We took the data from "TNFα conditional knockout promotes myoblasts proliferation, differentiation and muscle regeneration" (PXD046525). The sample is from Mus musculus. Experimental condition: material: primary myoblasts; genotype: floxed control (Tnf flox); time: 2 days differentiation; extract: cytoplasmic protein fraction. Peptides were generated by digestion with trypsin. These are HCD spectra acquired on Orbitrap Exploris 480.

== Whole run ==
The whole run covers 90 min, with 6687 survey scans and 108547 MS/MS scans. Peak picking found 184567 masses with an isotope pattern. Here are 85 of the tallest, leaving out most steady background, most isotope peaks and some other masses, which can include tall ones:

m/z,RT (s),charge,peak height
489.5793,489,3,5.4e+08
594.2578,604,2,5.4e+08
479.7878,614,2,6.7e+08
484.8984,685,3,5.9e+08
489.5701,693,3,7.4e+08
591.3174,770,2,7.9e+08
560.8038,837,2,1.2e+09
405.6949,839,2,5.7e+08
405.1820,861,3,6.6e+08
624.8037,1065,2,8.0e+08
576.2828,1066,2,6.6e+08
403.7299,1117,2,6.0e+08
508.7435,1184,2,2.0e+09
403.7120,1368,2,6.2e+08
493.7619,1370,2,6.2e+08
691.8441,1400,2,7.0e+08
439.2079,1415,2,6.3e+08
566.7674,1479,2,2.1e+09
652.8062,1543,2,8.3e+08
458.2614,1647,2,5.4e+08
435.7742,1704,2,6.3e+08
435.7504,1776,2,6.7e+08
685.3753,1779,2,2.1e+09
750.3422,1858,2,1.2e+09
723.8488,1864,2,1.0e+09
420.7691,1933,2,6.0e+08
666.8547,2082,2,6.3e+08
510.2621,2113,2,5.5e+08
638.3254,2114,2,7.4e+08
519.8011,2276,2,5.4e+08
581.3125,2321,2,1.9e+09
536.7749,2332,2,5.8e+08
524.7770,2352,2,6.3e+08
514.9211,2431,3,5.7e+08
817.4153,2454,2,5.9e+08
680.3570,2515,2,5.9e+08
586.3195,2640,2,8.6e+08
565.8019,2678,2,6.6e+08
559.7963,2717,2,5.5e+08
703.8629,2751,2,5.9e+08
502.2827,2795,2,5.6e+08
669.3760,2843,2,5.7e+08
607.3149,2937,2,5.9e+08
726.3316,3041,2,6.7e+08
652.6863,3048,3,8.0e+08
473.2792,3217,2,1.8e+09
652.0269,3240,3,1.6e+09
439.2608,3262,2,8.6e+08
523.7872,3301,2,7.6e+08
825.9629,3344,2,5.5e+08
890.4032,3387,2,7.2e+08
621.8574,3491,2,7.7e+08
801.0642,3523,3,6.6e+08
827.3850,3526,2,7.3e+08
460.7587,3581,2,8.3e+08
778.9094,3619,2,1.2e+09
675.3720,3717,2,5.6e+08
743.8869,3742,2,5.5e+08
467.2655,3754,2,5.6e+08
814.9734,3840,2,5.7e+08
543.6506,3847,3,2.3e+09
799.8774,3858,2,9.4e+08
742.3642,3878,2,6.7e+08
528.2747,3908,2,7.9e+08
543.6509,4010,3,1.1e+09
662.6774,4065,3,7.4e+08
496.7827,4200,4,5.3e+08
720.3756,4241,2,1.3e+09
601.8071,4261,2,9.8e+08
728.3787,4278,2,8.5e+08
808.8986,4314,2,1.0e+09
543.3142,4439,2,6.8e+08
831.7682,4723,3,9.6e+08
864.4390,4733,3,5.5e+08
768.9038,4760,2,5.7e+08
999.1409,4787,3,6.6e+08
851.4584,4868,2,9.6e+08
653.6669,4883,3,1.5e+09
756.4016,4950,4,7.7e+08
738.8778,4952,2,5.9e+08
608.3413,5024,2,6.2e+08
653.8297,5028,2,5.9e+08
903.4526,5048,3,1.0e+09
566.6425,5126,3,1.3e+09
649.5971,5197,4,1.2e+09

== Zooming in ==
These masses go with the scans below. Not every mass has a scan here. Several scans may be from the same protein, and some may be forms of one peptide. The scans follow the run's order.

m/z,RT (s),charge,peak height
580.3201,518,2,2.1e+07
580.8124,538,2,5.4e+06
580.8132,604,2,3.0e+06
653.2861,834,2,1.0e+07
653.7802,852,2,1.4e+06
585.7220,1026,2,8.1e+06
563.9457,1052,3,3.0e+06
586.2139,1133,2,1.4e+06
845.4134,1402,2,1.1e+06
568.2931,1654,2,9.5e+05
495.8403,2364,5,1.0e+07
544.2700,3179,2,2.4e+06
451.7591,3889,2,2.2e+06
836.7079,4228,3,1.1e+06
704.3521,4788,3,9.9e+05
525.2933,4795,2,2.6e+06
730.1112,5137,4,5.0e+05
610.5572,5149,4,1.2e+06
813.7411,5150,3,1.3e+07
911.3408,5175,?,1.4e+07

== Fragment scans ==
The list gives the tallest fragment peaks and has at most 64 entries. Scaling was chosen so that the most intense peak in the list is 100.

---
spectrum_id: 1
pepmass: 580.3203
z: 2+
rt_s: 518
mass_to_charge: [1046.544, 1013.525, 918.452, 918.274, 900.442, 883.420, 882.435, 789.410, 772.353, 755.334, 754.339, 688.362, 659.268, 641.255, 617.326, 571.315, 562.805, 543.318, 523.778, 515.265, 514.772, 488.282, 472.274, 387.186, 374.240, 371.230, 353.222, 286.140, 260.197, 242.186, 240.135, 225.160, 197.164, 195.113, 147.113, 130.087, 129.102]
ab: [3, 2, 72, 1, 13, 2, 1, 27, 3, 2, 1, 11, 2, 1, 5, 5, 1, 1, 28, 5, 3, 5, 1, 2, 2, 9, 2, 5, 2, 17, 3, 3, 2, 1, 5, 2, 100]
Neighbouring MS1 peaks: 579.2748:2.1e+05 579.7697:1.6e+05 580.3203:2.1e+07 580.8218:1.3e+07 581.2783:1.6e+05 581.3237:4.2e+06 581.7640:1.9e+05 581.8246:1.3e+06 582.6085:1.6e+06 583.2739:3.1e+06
Annotation:
- y1, 147.113
- y2, 260.197
- y3, 374.240
- y4, 488.282
- y5, 617.326
- y6, 688.362
- y7, 789.410
- y8, 918.452
- y9, 1046.544
- y9(2+), 523.778
- b2, 242.186
- b3, 371.230
- b4, 472.274
- b5, 543.318
- b8, 900.442
- b9, 1013.525
- y1-18, 129.102
- y1-17, 130.087
- y9-18(2+), 514.772
- y9-17(2+), 515.265
- b2-17, 225.160
- b3-18, 353.222
- b8-18, 882.435
- b8-17, 883.420
- parent-18(2+), 571.315
Interpretation: LKETAENNLK (very strong)
From: Heat shock protein 105 kDa (Hsph1, Q61699)

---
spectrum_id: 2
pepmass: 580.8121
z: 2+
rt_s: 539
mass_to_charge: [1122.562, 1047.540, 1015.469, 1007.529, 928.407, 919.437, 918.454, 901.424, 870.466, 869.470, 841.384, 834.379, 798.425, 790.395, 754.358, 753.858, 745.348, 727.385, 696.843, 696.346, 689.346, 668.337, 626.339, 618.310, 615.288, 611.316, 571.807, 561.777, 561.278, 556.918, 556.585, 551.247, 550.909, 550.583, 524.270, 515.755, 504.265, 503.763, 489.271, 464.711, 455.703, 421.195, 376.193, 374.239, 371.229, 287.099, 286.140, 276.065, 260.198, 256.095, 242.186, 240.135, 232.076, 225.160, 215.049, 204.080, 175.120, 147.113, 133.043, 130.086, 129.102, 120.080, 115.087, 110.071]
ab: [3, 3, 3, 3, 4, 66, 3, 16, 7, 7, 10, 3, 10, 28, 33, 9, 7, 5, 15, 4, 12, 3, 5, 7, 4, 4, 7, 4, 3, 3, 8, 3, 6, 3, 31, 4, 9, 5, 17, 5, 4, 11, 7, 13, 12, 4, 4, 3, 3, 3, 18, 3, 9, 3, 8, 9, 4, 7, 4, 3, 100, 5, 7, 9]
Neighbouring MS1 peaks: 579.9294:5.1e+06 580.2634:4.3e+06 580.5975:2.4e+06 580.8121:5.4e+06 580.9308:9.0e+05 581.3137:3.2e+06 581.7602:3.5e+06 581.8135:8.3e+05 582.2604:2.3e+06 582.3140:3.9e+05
Against scan 1, the neutral mass is about 0.98 Da heavier. Shared peaks include that scan's b2, b3, y1, y2 and y3. Moved by the same mass: that scan's b8 to 901.424, y4 to 489.271, y5 to 618.310, y6 to 689.346, y7 to 790.395.
Annotation:
- y1, 147.113
- y2, 260.198
- y3, 374.239
- y4, 489.271
- y5, 618.310
- y6, 689.346
- y7, 790.395
- y8, 919.437
- y9, 1047.540
- y9(2+), 524.270
- b2, 242.186
- b3, 371.229
- b8, 901.424
- y1-18, 129.102
- y1-17, 130.086
- y9-17(2+), 515.755
- b2-17, 225.160
- parent-18(2+), 571.807
Interpretation: LKETAEN(+0.98)NLK (strong)
From: Heat shock protein 105 kDa (Hsph1, Q61699)

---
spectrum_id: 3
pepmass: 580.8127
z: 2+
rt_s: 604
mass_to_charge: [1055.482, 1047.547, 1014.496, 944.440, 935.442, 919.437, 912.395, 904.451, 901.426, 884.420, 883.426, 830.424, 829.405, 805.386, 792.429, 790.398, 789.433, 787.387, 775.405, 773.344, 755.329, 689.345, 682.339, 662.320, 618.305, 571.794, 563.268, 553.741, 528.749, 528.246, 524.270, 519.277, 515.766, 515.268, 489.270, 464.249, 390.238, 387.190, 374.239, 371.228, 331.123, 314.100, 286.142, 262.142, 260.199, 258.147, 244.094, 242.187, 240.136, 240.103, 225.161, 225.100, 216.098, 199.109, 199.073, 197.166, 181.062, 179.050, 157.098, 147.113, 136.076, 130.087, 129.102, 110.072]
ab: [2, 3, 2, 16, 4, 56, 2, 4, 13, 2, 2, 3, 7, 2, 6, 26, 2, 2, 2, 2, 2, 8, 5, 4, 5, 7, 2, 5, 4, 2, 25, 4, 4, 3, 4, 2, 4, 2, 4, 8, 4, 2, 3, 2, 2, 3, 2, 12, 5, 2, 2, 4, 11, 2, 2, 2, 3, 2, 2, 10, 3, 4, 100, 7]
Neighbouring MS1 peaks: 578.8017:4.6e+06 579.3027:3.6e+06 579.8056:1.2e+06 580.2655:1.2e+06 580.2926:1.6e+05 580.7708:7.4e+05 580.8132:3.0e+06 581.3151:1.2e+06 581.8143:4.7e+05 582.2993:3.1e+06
The same precursor as scan 2. The peaks in common include that scan's y3, y4, y5, y6, y7, y8, y9 and y9(2+).
Annotation:
- y1, 147.113
- y2, 260.199
- y3, 374.239
- y4, 489.270
- y5, 618.305
- y6, 689.345
- y7, 790.398
- y8, 919.437
- y9, 1047.547
- y9(2+), 524.270
- b2, 242.187
- b3, 371.228
- b7, 787.387
- b8, 901.426
- b9, 1014.496
- y1-18, 129.102
- y1-17, 130.087
- y7-17(2+), 387.190
- y9-18(2+), 515.268
- b2-17, 225.161
- b8-18, 883.426
- internal KE-18, 240.136
- internal KE, 258.147
- y9-18(2+) M+1, 515.766
Interpretation: LKETAEN(+0.98)NLK (very strong)
From: Heat shock protein 105 kDa (Hsph1, Q61699)

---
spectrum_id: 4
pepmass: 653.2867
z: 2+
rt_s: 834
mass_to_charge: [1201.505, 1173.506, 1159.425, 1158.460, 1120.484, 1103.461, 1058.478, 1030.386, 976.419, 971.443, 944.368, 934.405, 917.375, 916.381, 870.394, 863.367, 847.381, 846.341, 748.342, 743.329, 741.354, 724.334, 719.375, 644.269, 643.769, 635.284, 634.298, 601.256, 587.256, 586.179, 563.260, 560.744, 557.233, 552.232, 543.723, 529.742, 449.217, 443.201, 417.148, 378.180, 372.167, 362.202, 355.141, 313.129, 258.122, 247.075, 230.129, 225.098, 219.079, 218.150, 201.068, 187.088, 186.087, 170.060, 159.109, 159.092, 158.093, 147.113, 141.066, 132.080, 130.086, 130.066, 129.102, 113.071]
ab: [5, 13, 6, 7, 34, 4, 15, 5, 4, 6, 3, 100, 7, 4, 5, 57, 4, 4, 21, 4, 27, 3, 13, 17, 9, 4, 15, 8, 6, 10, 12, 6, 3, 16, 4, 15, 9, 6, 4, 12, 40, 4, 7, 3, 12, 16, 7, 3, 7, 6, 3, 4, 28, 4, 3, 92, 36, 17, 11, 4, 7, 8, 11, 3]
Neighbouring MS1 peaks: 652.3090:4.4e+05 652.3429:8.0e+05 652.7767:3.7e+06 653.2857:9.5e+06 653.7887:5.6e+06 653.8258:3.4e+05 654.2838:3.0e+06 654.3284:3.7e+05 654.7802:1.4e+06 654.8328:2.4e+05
Annotation:
- y1, 147.113
- y2, 218.150
- y3, 378.180
- y4, 449.217
- y5, 563.260
- y6, 634.298
- y7, 748.342
- y8, 863.367
- y9, 934.405
- y10, 1120.484
- y10(2+), 560.744
- b2, 186.087
- b3, 372.167
- b4, 443.201
- y1-18, 129.102
- y1-17, 130.086
- y8-17, 846.341
- y9-17, 917.375
- y10-17, 1103.461
- y10-17(2+), 552.232
- y11-18, 1173.506
- y11-18(2+), 587.256
- b3-17, 355.141
- a2, 158.093
- internal AW-28, 230.129
- internal AW, 258.122
- Imm-W, 159.092
Interpretation: NAWADNANAC(+57.02)AK (very strong)
From: Phosphatidylinositol-3-phosphatase SAC1 (Sacm1l, Q9EP69)

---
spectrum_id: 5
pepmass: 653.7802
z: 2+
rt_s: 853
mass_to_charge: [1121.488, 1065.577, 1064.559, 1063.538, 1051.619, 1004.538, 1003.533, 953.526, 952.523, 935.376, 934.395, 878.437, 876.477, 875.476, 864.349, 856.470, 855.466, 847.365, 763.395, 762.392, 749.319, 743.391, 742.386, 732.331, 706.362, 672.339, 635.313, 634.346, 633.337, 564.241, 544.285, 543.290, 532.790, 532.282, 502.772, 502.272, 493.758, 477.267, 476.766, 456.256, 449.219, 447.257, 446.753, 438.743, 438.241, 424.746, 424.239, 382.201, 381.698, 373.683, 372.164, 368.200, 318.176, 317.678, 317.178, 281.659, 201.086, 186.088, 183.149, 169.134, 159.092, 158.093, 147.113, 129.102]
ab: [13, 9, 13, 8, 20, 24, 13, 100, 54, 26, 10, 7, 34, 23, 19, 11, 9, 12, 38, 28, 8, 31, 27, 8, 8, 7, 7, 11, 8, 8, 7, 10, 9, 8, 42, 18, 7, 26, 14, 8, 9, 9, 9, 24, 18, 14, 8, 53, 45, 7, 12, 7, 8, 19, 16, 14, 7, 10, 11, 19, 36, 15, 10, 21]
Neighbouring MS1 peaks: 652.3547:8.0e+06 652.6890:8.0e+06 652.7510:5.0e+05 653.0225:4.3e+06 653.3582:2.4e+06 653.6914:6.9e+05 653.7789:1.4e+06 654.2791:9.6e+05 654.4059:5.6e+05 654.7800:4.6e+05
Against scan 4, the neutral mass is about 0.99 Da heavier. Recurring here: scan 4's b2, b3, y1 and y4. Moved by the same mass: that scan's y5 to 564.241, y7 to 749.319, y8 to 864.349, y9 to 935.376, y10 to 1121.488.
Annotation:
- y1, 147.113
- y4, 449.219
- y5, 564.241
- y7, 749.319
- y8, 864.349
- y9, 935.376
- y10, 1121.488
- b2, 186.088
- b3, 372.164
- y1-18, 129.102
- a2, 158.093
- Imm-W, 159.092
Interpretation: NAWADNAN(+0.98)AC(+57.02)AK (moderate); NAWADN(+0.98)ANAC(+57.02)AK (very weak)
The peaks do not settle the modification site.
From: Phosphatidylinositol-3-phosphatase SAC1 (Sacm1l, Q9EP69)

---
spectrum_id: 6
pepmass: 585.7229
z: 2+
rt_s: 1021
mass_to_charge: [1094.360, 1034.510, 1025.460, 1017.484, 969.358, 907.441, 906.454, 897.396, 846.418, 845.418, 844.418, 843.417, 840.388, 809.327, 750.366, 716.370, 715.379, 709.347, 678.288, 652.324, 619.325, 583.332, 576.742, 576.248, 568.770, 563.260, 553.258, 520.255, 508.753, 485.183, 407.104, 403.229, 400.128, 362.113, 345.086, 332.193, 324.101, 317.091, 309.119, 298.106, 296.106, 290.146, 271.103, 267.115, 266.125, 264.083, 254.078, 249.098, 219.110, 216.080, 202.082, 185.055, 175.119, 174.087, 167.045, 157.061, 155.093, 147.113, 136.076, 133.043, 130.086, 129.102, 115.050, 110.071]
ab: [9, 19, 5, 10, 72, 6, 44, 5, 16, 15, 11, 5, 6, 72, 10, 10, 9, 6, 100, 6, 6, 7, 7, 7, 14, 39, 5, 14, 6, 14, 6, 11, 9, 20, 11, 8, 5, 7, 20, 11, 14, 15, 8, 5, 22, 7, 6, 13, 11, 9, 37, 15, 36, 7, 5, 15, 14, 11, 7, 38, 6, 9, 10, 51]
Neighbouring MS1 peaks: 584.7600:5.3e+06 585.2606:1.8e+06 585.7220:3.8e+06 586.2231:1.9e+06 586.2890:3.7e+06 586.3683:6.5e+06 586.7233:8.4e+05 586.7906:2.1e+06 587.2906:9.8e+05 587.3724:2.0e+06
Annotation:
- y1, 175.119
- y2, 290.146
- y3, 403.229
- y4, 563.260
- y5, 678.288
- y6, 809.327
- y7, 969.358
- y7(2+), 485.183
- b2, 202.082
- b3, 362.113
- b2-17, 185.055
- b3-17, 345.086
- a2, 174.087
- internal C(+57.02)MD, 407.104
- Imm-C(cam), 133.043
Interpretation: SNC(+57.02)MDC(+57.02)LDR (very strong)
From: Phosphatidylinositol-3-phosphatase SAC1 (Sacm1l, Q9EP69)

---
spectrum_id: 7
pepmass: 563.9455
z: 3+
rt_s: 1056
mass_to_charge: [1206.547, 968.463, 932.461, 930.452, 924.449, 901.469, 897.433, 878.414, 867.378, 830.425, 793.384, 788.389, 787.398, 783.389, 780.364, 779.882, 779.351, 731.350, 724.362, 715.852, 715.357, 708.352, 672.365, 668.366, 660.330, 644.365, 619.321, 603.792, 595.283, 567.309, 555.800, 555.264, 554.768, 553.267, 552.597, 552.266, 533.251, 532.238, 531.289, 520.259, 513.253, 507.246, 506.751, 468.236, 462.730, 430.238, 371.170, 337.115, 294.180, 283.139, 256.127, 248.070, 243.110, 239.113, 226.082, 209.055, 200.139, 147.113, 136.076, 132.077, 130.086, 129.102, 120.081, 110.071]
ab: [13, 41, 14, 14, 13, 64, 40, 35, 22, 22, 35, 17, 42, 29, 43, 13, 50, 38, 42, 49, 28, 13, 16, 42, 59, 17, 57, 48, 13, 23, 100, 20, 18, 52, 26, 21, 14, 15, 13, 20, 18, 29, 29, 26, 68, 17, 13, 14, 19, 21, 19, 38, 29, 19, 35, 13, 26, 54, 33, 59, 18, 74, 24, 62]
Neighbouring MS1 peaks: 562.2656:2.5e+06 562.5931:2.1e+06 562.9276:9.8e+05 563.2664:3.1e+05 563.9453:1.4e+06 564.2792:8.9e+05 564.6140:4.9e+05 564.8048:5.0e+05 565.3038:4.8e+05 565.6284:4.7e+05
Annotation:
- y1, 147.113
- y2, 294.180
- y4, 468.236
- y5, 567.309
- y6, 668.366
- y7, 783.389
- y8, 897.433
- y9, 968.463
- y10(2+), 553.267
- y11(2+), 603.792
- y12(2+), 660.330
- y13(2+), 724.362
- y14(2+), 788.389
- b2, 243.110
- b3, 371.170
- b7, 793.384
- y1-18, 129.102
- y1-17, 130.086
- y11-17(2+), 595.283
- y13-18(2+), 715.357
- y13-17(2+), 715.852
- y14-17(2+), 779.882
- b2-17, 226.082
- internal TH, 239.113
- Imm-H, 110.071
- Imm-F, 120.081
Interpretation: NQQITHANN(+0.98)TVSSFK (strong)
From: Heat shock protein 105 kDa (Hsph1, Q61699)

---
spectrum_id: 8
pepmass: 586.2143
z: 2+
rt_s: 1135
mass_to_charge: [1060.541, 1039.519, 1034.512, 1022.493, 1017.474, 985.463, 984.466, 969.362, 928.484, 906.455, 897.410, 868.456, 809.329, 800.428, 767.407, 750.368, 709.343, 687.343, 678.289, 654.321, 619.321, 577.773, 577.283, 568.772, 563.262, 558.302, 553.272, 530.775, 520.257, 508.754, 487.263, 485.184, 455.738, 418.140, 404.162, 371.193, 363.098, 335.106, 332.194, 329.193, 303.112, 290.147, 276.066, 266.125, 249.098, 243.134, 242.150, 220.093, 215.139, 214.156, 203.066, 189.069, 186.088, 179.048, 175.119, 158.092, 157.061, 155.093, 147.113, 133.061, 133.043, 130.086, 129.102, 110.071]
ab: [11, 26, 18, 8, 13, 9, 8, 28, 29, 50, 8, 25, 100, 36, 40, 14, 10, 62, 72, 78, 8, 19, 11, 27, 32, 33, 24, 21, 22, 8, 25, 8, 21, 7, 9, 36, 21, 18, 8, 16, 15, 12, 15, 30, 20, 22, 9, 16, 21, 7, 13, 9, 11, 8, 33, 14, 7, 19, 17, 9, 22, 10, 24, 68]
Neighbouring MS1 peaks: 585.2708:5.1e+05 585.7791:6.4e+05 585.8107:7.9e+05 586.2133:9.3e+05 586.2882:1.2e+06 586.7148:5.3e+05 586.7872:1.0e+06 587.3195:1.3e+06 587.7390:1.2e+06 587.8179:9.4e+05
Compared with scan 6, the neutral mass is about 0.98 Da heavier. The peaks in common include scan 6's y1, y2, y4, y5, y6, y7 and y7(2+). Shifted by that mass: that scan's b2 to 203.066, b3 to 363.098.
Annotation:
- y1, 175.119
- y2, 290.147
- y4, 563.262
- y5, 678.289
- y6, 809.329
- y7, 969.362
- y7(2+), 485.184
- b2, 203.066
- b3, 363.098
- y1-17, 158.092
- a3, 335.106
- Imm-C(cam), 133.043
Interpretation: SN(+0.98)C(+57.02)MDC(+57.02)LDR (very strong)
From: Phosphatidylinositol-3-phosphatase SAC1 (Sacm1l, Q9EP69)

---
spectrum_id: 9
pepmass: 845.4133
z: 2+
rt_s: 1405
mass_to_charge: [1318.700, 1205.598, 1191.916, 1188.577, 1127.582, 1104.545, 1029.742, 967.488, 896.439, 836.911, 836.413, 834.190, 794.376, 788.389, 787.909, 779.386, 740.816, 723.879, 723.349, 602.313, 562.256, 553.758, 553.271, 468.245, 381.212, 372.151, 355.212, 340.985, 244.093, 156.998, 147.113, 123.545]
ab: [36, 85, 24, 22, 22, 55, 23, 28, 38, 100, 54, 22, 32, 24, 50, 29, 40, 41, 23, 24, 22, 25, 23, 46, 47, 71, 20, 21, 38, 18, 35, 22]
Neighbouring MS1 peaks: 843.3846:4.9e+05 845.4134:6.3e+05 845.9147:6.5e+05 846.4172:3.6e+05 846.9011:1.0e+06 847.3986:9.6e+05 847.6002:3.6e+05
Annotation:
- y1, 147.113
- y3, 381.212
- y4, 468.245
- y8, 896.439
- y9, 967.488
- y10, 1104.545
- y11, 1205.598
- y12, 1318.700
- y13(2+), 723.879
- y14(2+), 787.909
- b2, 244.093
- b3, 372.151
- b6, 723.349
- b7, 794.376
- b10(2+), 562.256
- y11-17, 1188.577
- y14-17(2+), 779.386
- b10-17(2+), 553.758
- parent-18(2+), 836.413
- parent-17(2+), 836.911
Interpretation: N(+0.98)QQITHANNTVSSFK (moderate); NQ(+0.98)QITHANNTVSSFK (very weak)
The peaks do not settle the modification site.
From: Heat shock protein 105 kDa (Hsph1, Q61699)

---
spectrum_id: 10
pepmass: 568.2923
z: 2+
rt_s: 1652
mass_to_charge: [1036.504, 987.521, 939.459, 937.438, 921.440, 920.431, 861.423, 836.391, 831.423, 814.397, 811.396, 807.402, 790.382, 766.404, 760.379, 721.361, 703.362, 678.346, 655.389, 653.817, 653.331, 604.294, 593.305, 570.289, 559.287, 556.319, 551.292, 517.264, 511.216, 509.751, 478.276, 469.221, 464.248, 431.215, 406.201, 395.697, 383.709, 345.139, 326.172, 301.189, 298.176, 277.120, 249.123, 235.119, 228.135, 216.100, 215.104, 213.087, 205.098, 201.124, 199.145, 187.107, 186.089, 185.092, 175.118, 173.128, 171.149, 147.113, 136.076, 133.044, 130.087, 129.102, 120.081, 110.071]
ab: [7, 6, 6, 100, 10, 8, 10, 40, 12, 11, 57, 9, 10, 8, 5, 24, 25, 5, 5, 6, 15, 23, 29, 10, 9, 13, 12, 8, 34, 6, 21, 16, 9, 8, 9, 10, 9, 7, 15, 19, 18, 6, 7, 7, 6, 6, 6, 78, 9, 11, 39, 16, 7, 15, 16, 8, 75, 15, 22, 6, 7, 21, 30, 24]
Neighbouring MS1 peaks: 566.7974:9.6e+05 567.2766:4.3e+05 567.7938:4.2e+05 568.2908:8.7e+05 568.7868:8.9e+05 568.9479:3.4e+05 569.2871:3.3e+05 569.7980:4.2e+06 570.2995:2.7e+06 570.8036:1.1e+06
Annotation:
- y1, 175.118
- y4, 478.276
- y5, 593.305
- y6, 721.361
- y7, 836.391
- y8, 937.438
- y8(2+), 469.221
- y9, 1036.504
- b2, 199.145
- b8, 814.397
- y9-18(2+), 509.751
- a2, 171.149
- parent-18(2+), 559.287
- internal VT-28, 173.128
- internal VT, 201.124
- internal TN(+0.98)Q, 345.139
- Imm-F, 120.081
Interpretation: VVTN(+0.98)QDGVFR (very strong)
From: Phosphatidylinositol-3-phosphatase SAC1 (Sacm1l, Q9EP69)

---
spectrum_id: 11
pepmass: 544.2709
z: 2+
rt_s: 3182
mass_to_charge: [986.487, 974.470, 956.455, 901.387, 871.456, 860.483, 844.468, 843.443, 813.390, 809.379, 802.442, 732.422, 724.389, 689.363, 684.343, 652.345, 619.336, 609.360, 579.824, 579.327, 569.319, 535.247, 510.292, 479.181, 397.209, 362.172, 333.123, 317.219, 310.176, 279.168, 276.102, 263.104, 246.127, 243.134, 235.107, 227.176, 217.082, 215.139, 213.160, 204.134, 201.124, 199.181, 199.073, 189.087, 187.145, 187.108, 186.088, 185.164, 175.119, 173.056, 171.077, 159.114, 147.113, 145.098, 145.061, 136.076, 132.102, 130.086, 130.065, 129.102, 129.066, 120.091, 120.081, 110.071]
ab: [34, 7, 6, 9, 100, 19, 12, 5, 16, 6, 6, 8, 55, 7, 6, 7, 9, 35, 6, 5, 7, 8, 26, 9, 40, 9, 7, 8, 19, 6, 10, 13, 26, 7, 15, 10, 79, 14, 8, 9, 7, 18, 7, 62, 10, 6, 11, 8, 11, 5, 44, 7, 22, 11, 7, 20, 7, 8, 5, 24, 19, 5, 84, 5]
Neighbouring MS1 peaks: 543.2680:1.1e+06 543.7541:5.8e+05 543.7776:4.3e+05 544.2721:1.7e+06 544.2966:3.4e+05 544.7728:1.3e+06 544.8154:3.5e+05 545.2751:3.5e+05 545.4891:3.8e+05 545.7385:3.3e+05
Annotation:
- y1, 147.113
- y2, 310.176
- y3, 397.209
- y4, 510.292
- y5, 609.360
- y6, 724.389
- y7, 871.456
- y8, 986.487
- b2, 217.082
- b4, 479.181
- y1-18, 129.102
- y1-17, 130.086
- b2-18, 199.073
- a2, 189.087
- internal VL-28, 185.164
- internal LS, 201.124
- internal VL, 213.160
- internal DF-28, 235.107
- internal DF, 263.104
- internal FDV, 362.172
- Imm-F, 120.081
- Imm-Y, 136.076
Interpretation: TDFDVLSYK (very strong)
From: Phosphatidylinositol-3-phosphatase SAC1 (Sacm1l, Q9EP69)

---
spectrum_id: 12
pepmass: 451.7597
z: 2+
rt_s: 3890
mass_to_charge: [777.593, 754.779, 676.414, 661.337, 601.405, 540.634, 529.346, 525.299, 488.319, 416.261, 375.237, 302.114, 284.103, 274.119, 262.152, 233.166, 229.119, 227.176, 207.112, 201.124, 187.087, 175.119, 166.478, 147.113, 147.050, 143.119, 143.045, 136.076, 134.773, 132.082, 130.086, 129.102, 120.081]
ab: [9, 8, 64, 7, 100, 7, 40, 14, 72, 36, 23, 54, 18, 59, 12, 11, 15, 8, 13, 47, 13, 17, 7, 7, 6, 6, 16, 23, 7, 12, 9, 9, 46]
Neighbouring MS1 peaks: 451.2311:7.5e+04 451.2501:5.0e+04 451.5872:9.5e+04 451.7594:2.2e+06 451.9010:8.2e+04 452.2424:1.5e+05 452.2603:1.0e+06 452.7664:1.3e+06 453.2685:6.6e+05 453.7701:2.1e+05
Annotation:
- y1, 175.119
- y2, 262.152
- y3, 375.237
- y4, 488.319
- y5, 601.405
- b2, 302.114
- b2-18, 284.103
- a2, 274.119
- internal IS, 201.124
- internal IL, 227.176
Interpretation: DWILISR (very strong)
From: Phosphatidylinositol-3-phosphatase SAC1 (Sacm1l, Q9EP69)

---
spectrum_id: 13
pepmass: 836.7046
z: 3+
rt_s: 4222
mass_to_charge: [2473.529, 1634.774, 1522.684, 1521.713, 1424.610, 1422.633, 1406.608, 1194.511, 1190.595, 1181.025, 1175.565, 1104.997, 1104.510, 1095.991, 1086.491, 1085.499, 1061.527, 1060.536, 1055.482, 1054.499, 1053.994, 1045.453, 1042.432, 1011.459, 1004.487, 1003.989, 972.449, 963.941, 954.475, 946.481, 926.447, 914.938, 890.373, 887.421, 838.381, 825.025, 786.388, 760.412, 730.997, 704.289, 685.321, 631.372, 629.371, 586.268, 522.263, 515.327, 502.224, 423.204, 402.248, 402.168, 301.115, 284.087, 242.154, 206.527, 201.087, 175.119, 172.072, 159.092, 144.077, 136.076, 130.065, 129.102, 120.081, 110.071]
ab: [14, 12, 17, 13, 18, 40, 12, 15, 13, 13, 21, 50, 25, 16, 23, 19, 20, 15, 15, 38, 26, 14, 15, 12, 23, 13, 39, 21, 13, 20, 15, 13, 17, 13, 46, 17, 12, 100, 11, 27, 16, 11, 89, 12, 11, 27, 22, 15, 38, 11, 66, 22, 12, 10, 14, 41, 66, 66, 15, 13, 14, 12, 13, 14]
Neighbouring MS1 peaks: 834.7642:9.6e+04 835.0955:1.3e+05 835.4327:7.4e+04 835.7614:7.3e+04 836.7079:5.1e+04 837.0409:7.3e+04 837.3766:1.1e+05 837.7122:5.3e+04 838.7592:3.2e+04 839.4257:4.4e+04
Annotation:
- y1, 175.119
- y3, 402.248
- y4, 515.327
- y5, 629.371
- y6, 760.412
- y7, 946.481
- y8, 1060.536
- y9, 1175.565
- y11, 1422.633
- y12, 1521.713
- y13, 1634.774
- y15(2+), 914.938
- y16(2+), 972.449
- y17(2+), 1053.994
- y18(2+), 1104.510
- b2, 172.072
- b3, 301.115
- b4, 402.168
- b10, 1086.491
- y8-17(2+), 522.263
- y16-17(2+), 963.941
- y17-17(2+), 1045.453
- y18-17(2+), 1095.991
- b3-17, 284.087
- a2, 144.077
- Imm-H, 110.071
- Imm-Y, 136.076
- Imm-W, 159.092
- y17(2+) M+1, 1054.499
Interpretation: NGETYN(+0.98)GHLVSC(+57.02)DNWMNINLR (very strong)
From: U6 snRNA-associated Sm-like protein LSm4 (Lsm4, Q9QXA5)

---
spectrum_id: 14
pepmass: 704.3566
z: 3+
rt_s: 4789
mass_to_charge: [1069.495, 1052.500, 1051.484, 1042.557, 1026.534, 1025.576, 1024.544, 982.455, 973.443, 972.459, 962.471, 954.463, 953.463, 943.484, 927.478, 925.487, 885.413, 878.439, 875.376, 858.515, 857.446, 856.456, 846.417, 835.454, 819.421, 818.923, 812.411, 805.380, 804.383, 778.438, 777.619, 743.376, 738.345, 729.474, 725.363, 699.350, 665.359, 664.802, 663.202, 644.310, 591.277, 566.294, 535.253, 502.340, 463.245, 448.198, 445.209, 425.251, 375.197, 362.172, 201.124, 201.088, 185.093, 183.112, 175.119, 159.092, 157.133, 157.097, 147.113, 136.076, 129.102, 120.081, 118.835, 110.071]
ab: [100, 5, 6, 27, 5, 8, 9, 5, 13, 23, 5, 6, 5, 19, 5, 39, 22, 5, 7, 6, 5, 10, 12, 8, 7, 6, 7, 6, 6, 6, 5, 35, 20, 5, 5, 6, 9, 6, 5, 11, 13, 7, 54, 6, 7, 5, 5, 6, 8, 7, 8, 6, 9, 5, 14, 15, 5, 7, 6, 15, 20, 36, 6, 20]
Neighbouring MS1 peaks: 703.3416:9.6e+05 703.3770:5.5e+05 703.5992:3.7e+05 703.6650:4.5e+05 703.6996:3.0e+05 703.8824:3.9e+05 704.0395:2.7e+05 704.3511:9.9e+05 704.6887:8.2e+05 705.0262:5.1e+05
Annotation:
- y1, 175.119
- y3, 375.197
- y5, 591.277
- y6, 738.345
- y7, 885.413
- y8, 972.459
- y9, 1069.495
- y9(2+), 535.253
- b6, 644.310
- b7, 743.376
- b8, 856.456
- b9, 943.484
- b10, 1042.557
- y9-18, 1051.484
- b7-18, 725.363
- b9-18, 925.487
- b9-18(2+), 463.245
- b10-18, 1024.544
- internal PS-28, 157.097
- internal VT-18, 183.112
- internal PS, 185.093
- internal AE, 201.088
- internal VT, 201.124
- Imm-F, 120.081
Interpretation: KPVTDCVISVPSFFTDAER (very strong)
From: Heat shock protein 105 kDa (Hsph1, Q61699)

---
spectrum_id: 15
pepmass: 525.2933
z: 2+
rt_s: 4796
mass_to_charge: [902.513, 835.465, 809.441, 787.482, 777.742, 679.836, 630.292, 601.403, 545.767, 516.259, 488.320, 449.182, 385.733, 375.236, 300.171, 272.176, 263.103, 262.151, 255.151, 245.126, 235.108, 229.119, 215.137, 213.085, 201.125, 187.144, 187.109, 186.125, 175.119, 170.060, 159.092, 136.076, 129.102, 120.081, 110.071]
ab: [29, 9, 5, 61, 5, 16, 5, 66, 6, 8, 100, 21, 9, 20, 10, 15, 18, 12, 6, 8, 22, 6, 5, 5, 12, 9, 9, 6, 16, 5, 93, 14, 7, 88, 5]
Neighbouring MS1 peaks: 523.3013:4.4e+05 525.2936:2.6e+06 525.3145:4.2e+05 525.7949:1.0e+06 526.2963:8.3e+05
Compared with scan 12, the neutral mass is about 147.07 Da heavier. The peaks in common include scan 12's y1, y2, y3, y4 and y5. Moved by the same mass: that scan's b2 to 449.182 (b3 here).
Annotation:
- y1, 175.119
- y2, 262.151
- y3, 375.236
- y4, 488.320
- y5, 601.403
- y6, 787.482
- y7, 902.513
- b2, 263.103
- b3, 449.182
- y2-17, 245.126
- y6-17(2+), 385.733
- a2, 235.108
- internal IS, 201.125
- internal WI-28, 272.176
- internal WI, 300.171
- Imm-F, 120.081
- Imm-W, 159.092
Interpretation: FDWILISR (very strong)
From: Phosphatidylinositol-3-phosphatase SAC1 (Sacm1l, Q9EP69)

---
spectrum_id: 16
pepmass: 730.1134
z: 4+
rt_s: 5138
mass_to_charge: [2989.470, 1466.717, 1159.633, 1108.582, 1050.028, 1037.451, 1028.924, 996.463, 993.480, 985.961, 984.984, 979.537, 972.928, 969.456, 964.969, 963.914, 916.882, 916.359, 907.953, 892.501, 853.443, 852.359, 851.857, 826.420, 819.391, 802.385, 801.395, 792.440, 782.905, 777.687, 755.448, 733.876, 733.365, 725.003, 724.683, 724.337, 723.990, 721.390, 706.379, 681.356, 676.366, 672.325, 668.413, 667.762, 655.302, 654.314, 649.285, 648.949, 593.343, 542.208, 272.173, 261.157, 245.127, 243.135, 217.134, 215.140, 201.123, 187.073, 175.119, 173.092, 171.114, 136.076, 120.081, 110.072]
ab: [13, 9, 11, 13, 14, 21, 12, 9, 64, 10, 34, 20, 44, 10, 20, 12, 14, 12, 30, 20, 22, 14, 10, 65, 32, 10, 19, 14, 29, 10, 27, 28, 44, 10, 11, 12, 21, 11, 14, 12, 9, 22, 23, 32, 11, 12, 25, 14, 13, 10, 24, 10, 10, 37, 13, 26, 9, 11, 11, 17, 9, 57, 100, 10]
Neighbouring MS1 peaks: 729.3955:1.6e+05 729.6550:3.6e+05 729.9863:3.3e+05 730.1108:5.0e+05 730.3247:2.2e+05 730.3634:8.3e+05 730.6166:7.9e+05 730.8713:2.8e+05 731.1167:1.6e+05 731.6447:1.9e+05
Annotation:
- y1, 175.119
- y2, 272.173
- y6, 668.413
- y7, 755.448
- y8, 892.501
- y9, 979.537
- y10, 1108.582
- y13(2+), 733.365
- y14(2+), 782.905
- y15(2+), 826.420
- y16(2+), 907.953
- y17(2+), 964.969
- y18(2+), 993.480
- y19(2+), 1050.028
- b6, 672.325
- b7, 819.391
- y18-17(2+), 984.984
- b5-17, 542.208
- b6-18, 654.314
- b6-17, 655.302
- internal LG, 171.114
- internal SI, 201.123
- internal EL-28, 215.140
- internal EL, 243.135
- Imm-H, 110.072
- Imm-F, 120.081
- Imm-Y, 136.076
Interpretation: QDSIDLFLGNYSVDELESHSPLSVPR (very strong)
From: Phosphatidylinositol-3-phosphatase SAC1 (Sacm1l, Q9EP69)

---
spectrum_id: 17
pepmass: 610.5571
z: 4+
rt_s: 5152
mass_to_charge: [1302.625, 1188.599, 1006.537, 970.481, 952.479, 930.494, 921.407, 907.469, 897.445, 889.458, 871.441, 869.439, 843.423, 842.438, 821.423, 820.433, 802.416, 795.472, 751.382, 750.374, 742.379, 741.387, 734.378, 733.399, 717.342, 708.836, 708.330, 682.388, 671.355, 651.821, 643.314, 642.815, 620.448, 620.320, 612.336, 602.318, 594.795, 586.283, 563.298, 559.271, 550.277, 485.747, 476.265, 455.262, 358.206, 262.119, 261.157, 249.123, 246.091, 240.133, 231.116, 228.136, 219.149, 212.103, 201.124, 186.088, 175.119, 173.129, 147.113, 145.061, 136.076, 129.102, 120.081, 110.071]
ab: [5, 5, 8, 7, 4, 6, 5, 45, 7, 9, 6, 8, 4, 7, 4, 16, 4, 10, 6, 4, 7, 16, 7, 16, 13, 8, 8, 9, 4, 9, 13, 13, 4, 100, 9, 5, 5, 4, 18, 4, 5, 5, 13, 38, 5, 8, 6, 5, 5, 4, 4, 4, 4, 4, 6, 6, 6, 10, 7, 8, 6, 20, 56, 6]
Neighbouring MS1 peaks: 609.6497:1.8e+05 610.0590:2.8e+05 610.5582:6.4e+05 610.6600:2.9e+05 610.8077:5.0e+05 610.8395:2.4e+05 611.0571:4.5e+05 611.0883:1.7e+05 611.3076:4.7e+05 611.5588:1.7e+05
Annotation:
- y1, 175.119
- y4, 476.265
- y5, 563.298
- y6, 620.320
- y7, 733.399
- y8, 820.433
- y9, 907.469
- y10, 1006.537
- b2, 145.061
- b6, 612.336
- b8, 869.439
- b9, 970.481
- b9(2+), 485.747
- b11, 1188.599
- b11(2+), 594.795
- b12, 1302.625
- b12(2+), 651.821
- b13(2+), 717.342
- y9-18, 889.458
- b9-18, 952.479
- b10-18(2+), 550.277
- b11-17(2+), 586.283
- b12-18(2+), 642.815
- b12-17(2+), 643.314
- b13-18(2+), 708.330
- internal SL-28, 173.129
- internal AN, 186.088
- internal SL, 201.124
- internal MV, 231.116
- internal NM, 246.091
- internal TF, 249.123
- Imm-F, 120.081
- b13-18(2+) M+1, 708.836
Interpretation: GSEKPLEQTFANMVSSLGSGMIR (very strong)
From: Phosphatidylinositol-3-phosphatase SAC1 (Sacm1l, Q9EP69)

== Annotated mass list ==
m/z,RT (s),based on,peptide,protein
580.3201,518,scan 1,LKETAENNLK,Hsph1
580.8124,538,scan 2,LKETAEN(+0.98)NLK,Hsph1
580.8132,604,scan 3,LKETAEN(+0.98)NLK,Hsph1
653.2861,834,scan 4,NAWADNANAC(+57.02)AK,Sacm1l
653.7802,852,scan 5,NAWADNAN(+0.98)AC(+57.02)AK (site uncertain),Sacm1l
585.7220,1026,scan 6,SNC(+57.02)MDC(+57.02)LDR,Sacm1l
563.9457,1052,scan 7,NQQITHANN(+0.98)TVSSFK,Hsph1
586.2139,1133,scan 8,SN(+0.98)C(+57.02)MDC(+57.02)LDR,Sacm1l
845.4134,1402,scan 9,N(+0.98)QQITHANNTVSSFK (site uncertain),Hsph1
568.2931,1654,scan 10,VVTN(+0.98)QDGVFR,Sacm1l
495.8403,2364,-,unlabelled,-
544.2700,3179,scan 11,TDFDVLSYK,Sacm1l
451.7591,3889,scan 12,DWILISR,Sacm1l
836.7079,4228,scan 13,NGETYN(+0.98)GHLVSC(+57.02)DNWMNINLR,Lsm4
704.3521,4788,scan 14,KPVTDCVISVPSFFTDAER,Hsph1
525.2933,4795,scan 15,FDWILISR,Sacm1l
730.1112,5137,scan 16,QDSIDLFLGNYSVDELESHSPLSVPR,Sacm1l
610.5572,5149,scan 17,GSEKPLEQTFANMVSSLGSGMIR,Sacm1l
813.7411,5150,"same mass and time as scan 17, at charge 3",GSEKPLEQTFANMVSSLGSGMIR,Sacm1l
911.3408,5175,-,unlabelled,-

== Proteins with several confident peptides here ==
- Scans 1, 2, 3, 7, 9 and 14: 3 peptides of Heat shock protein 105 kDa (Hsph1, Q61699). These scans cover residues 54-68 and 125-153 of its 858 residues.
- Scans 4, 5, 6, 8, 10, 11, 12, 15, 16 and 17: 8 peptides of Phosphatidylinositol-3-phosphatase SAC1 (Sacm1l, Q9EP69). These scans cover residues 93-101, 206-213, 312-334, 377-395, 436-447 and 492-517 of its 587 residues.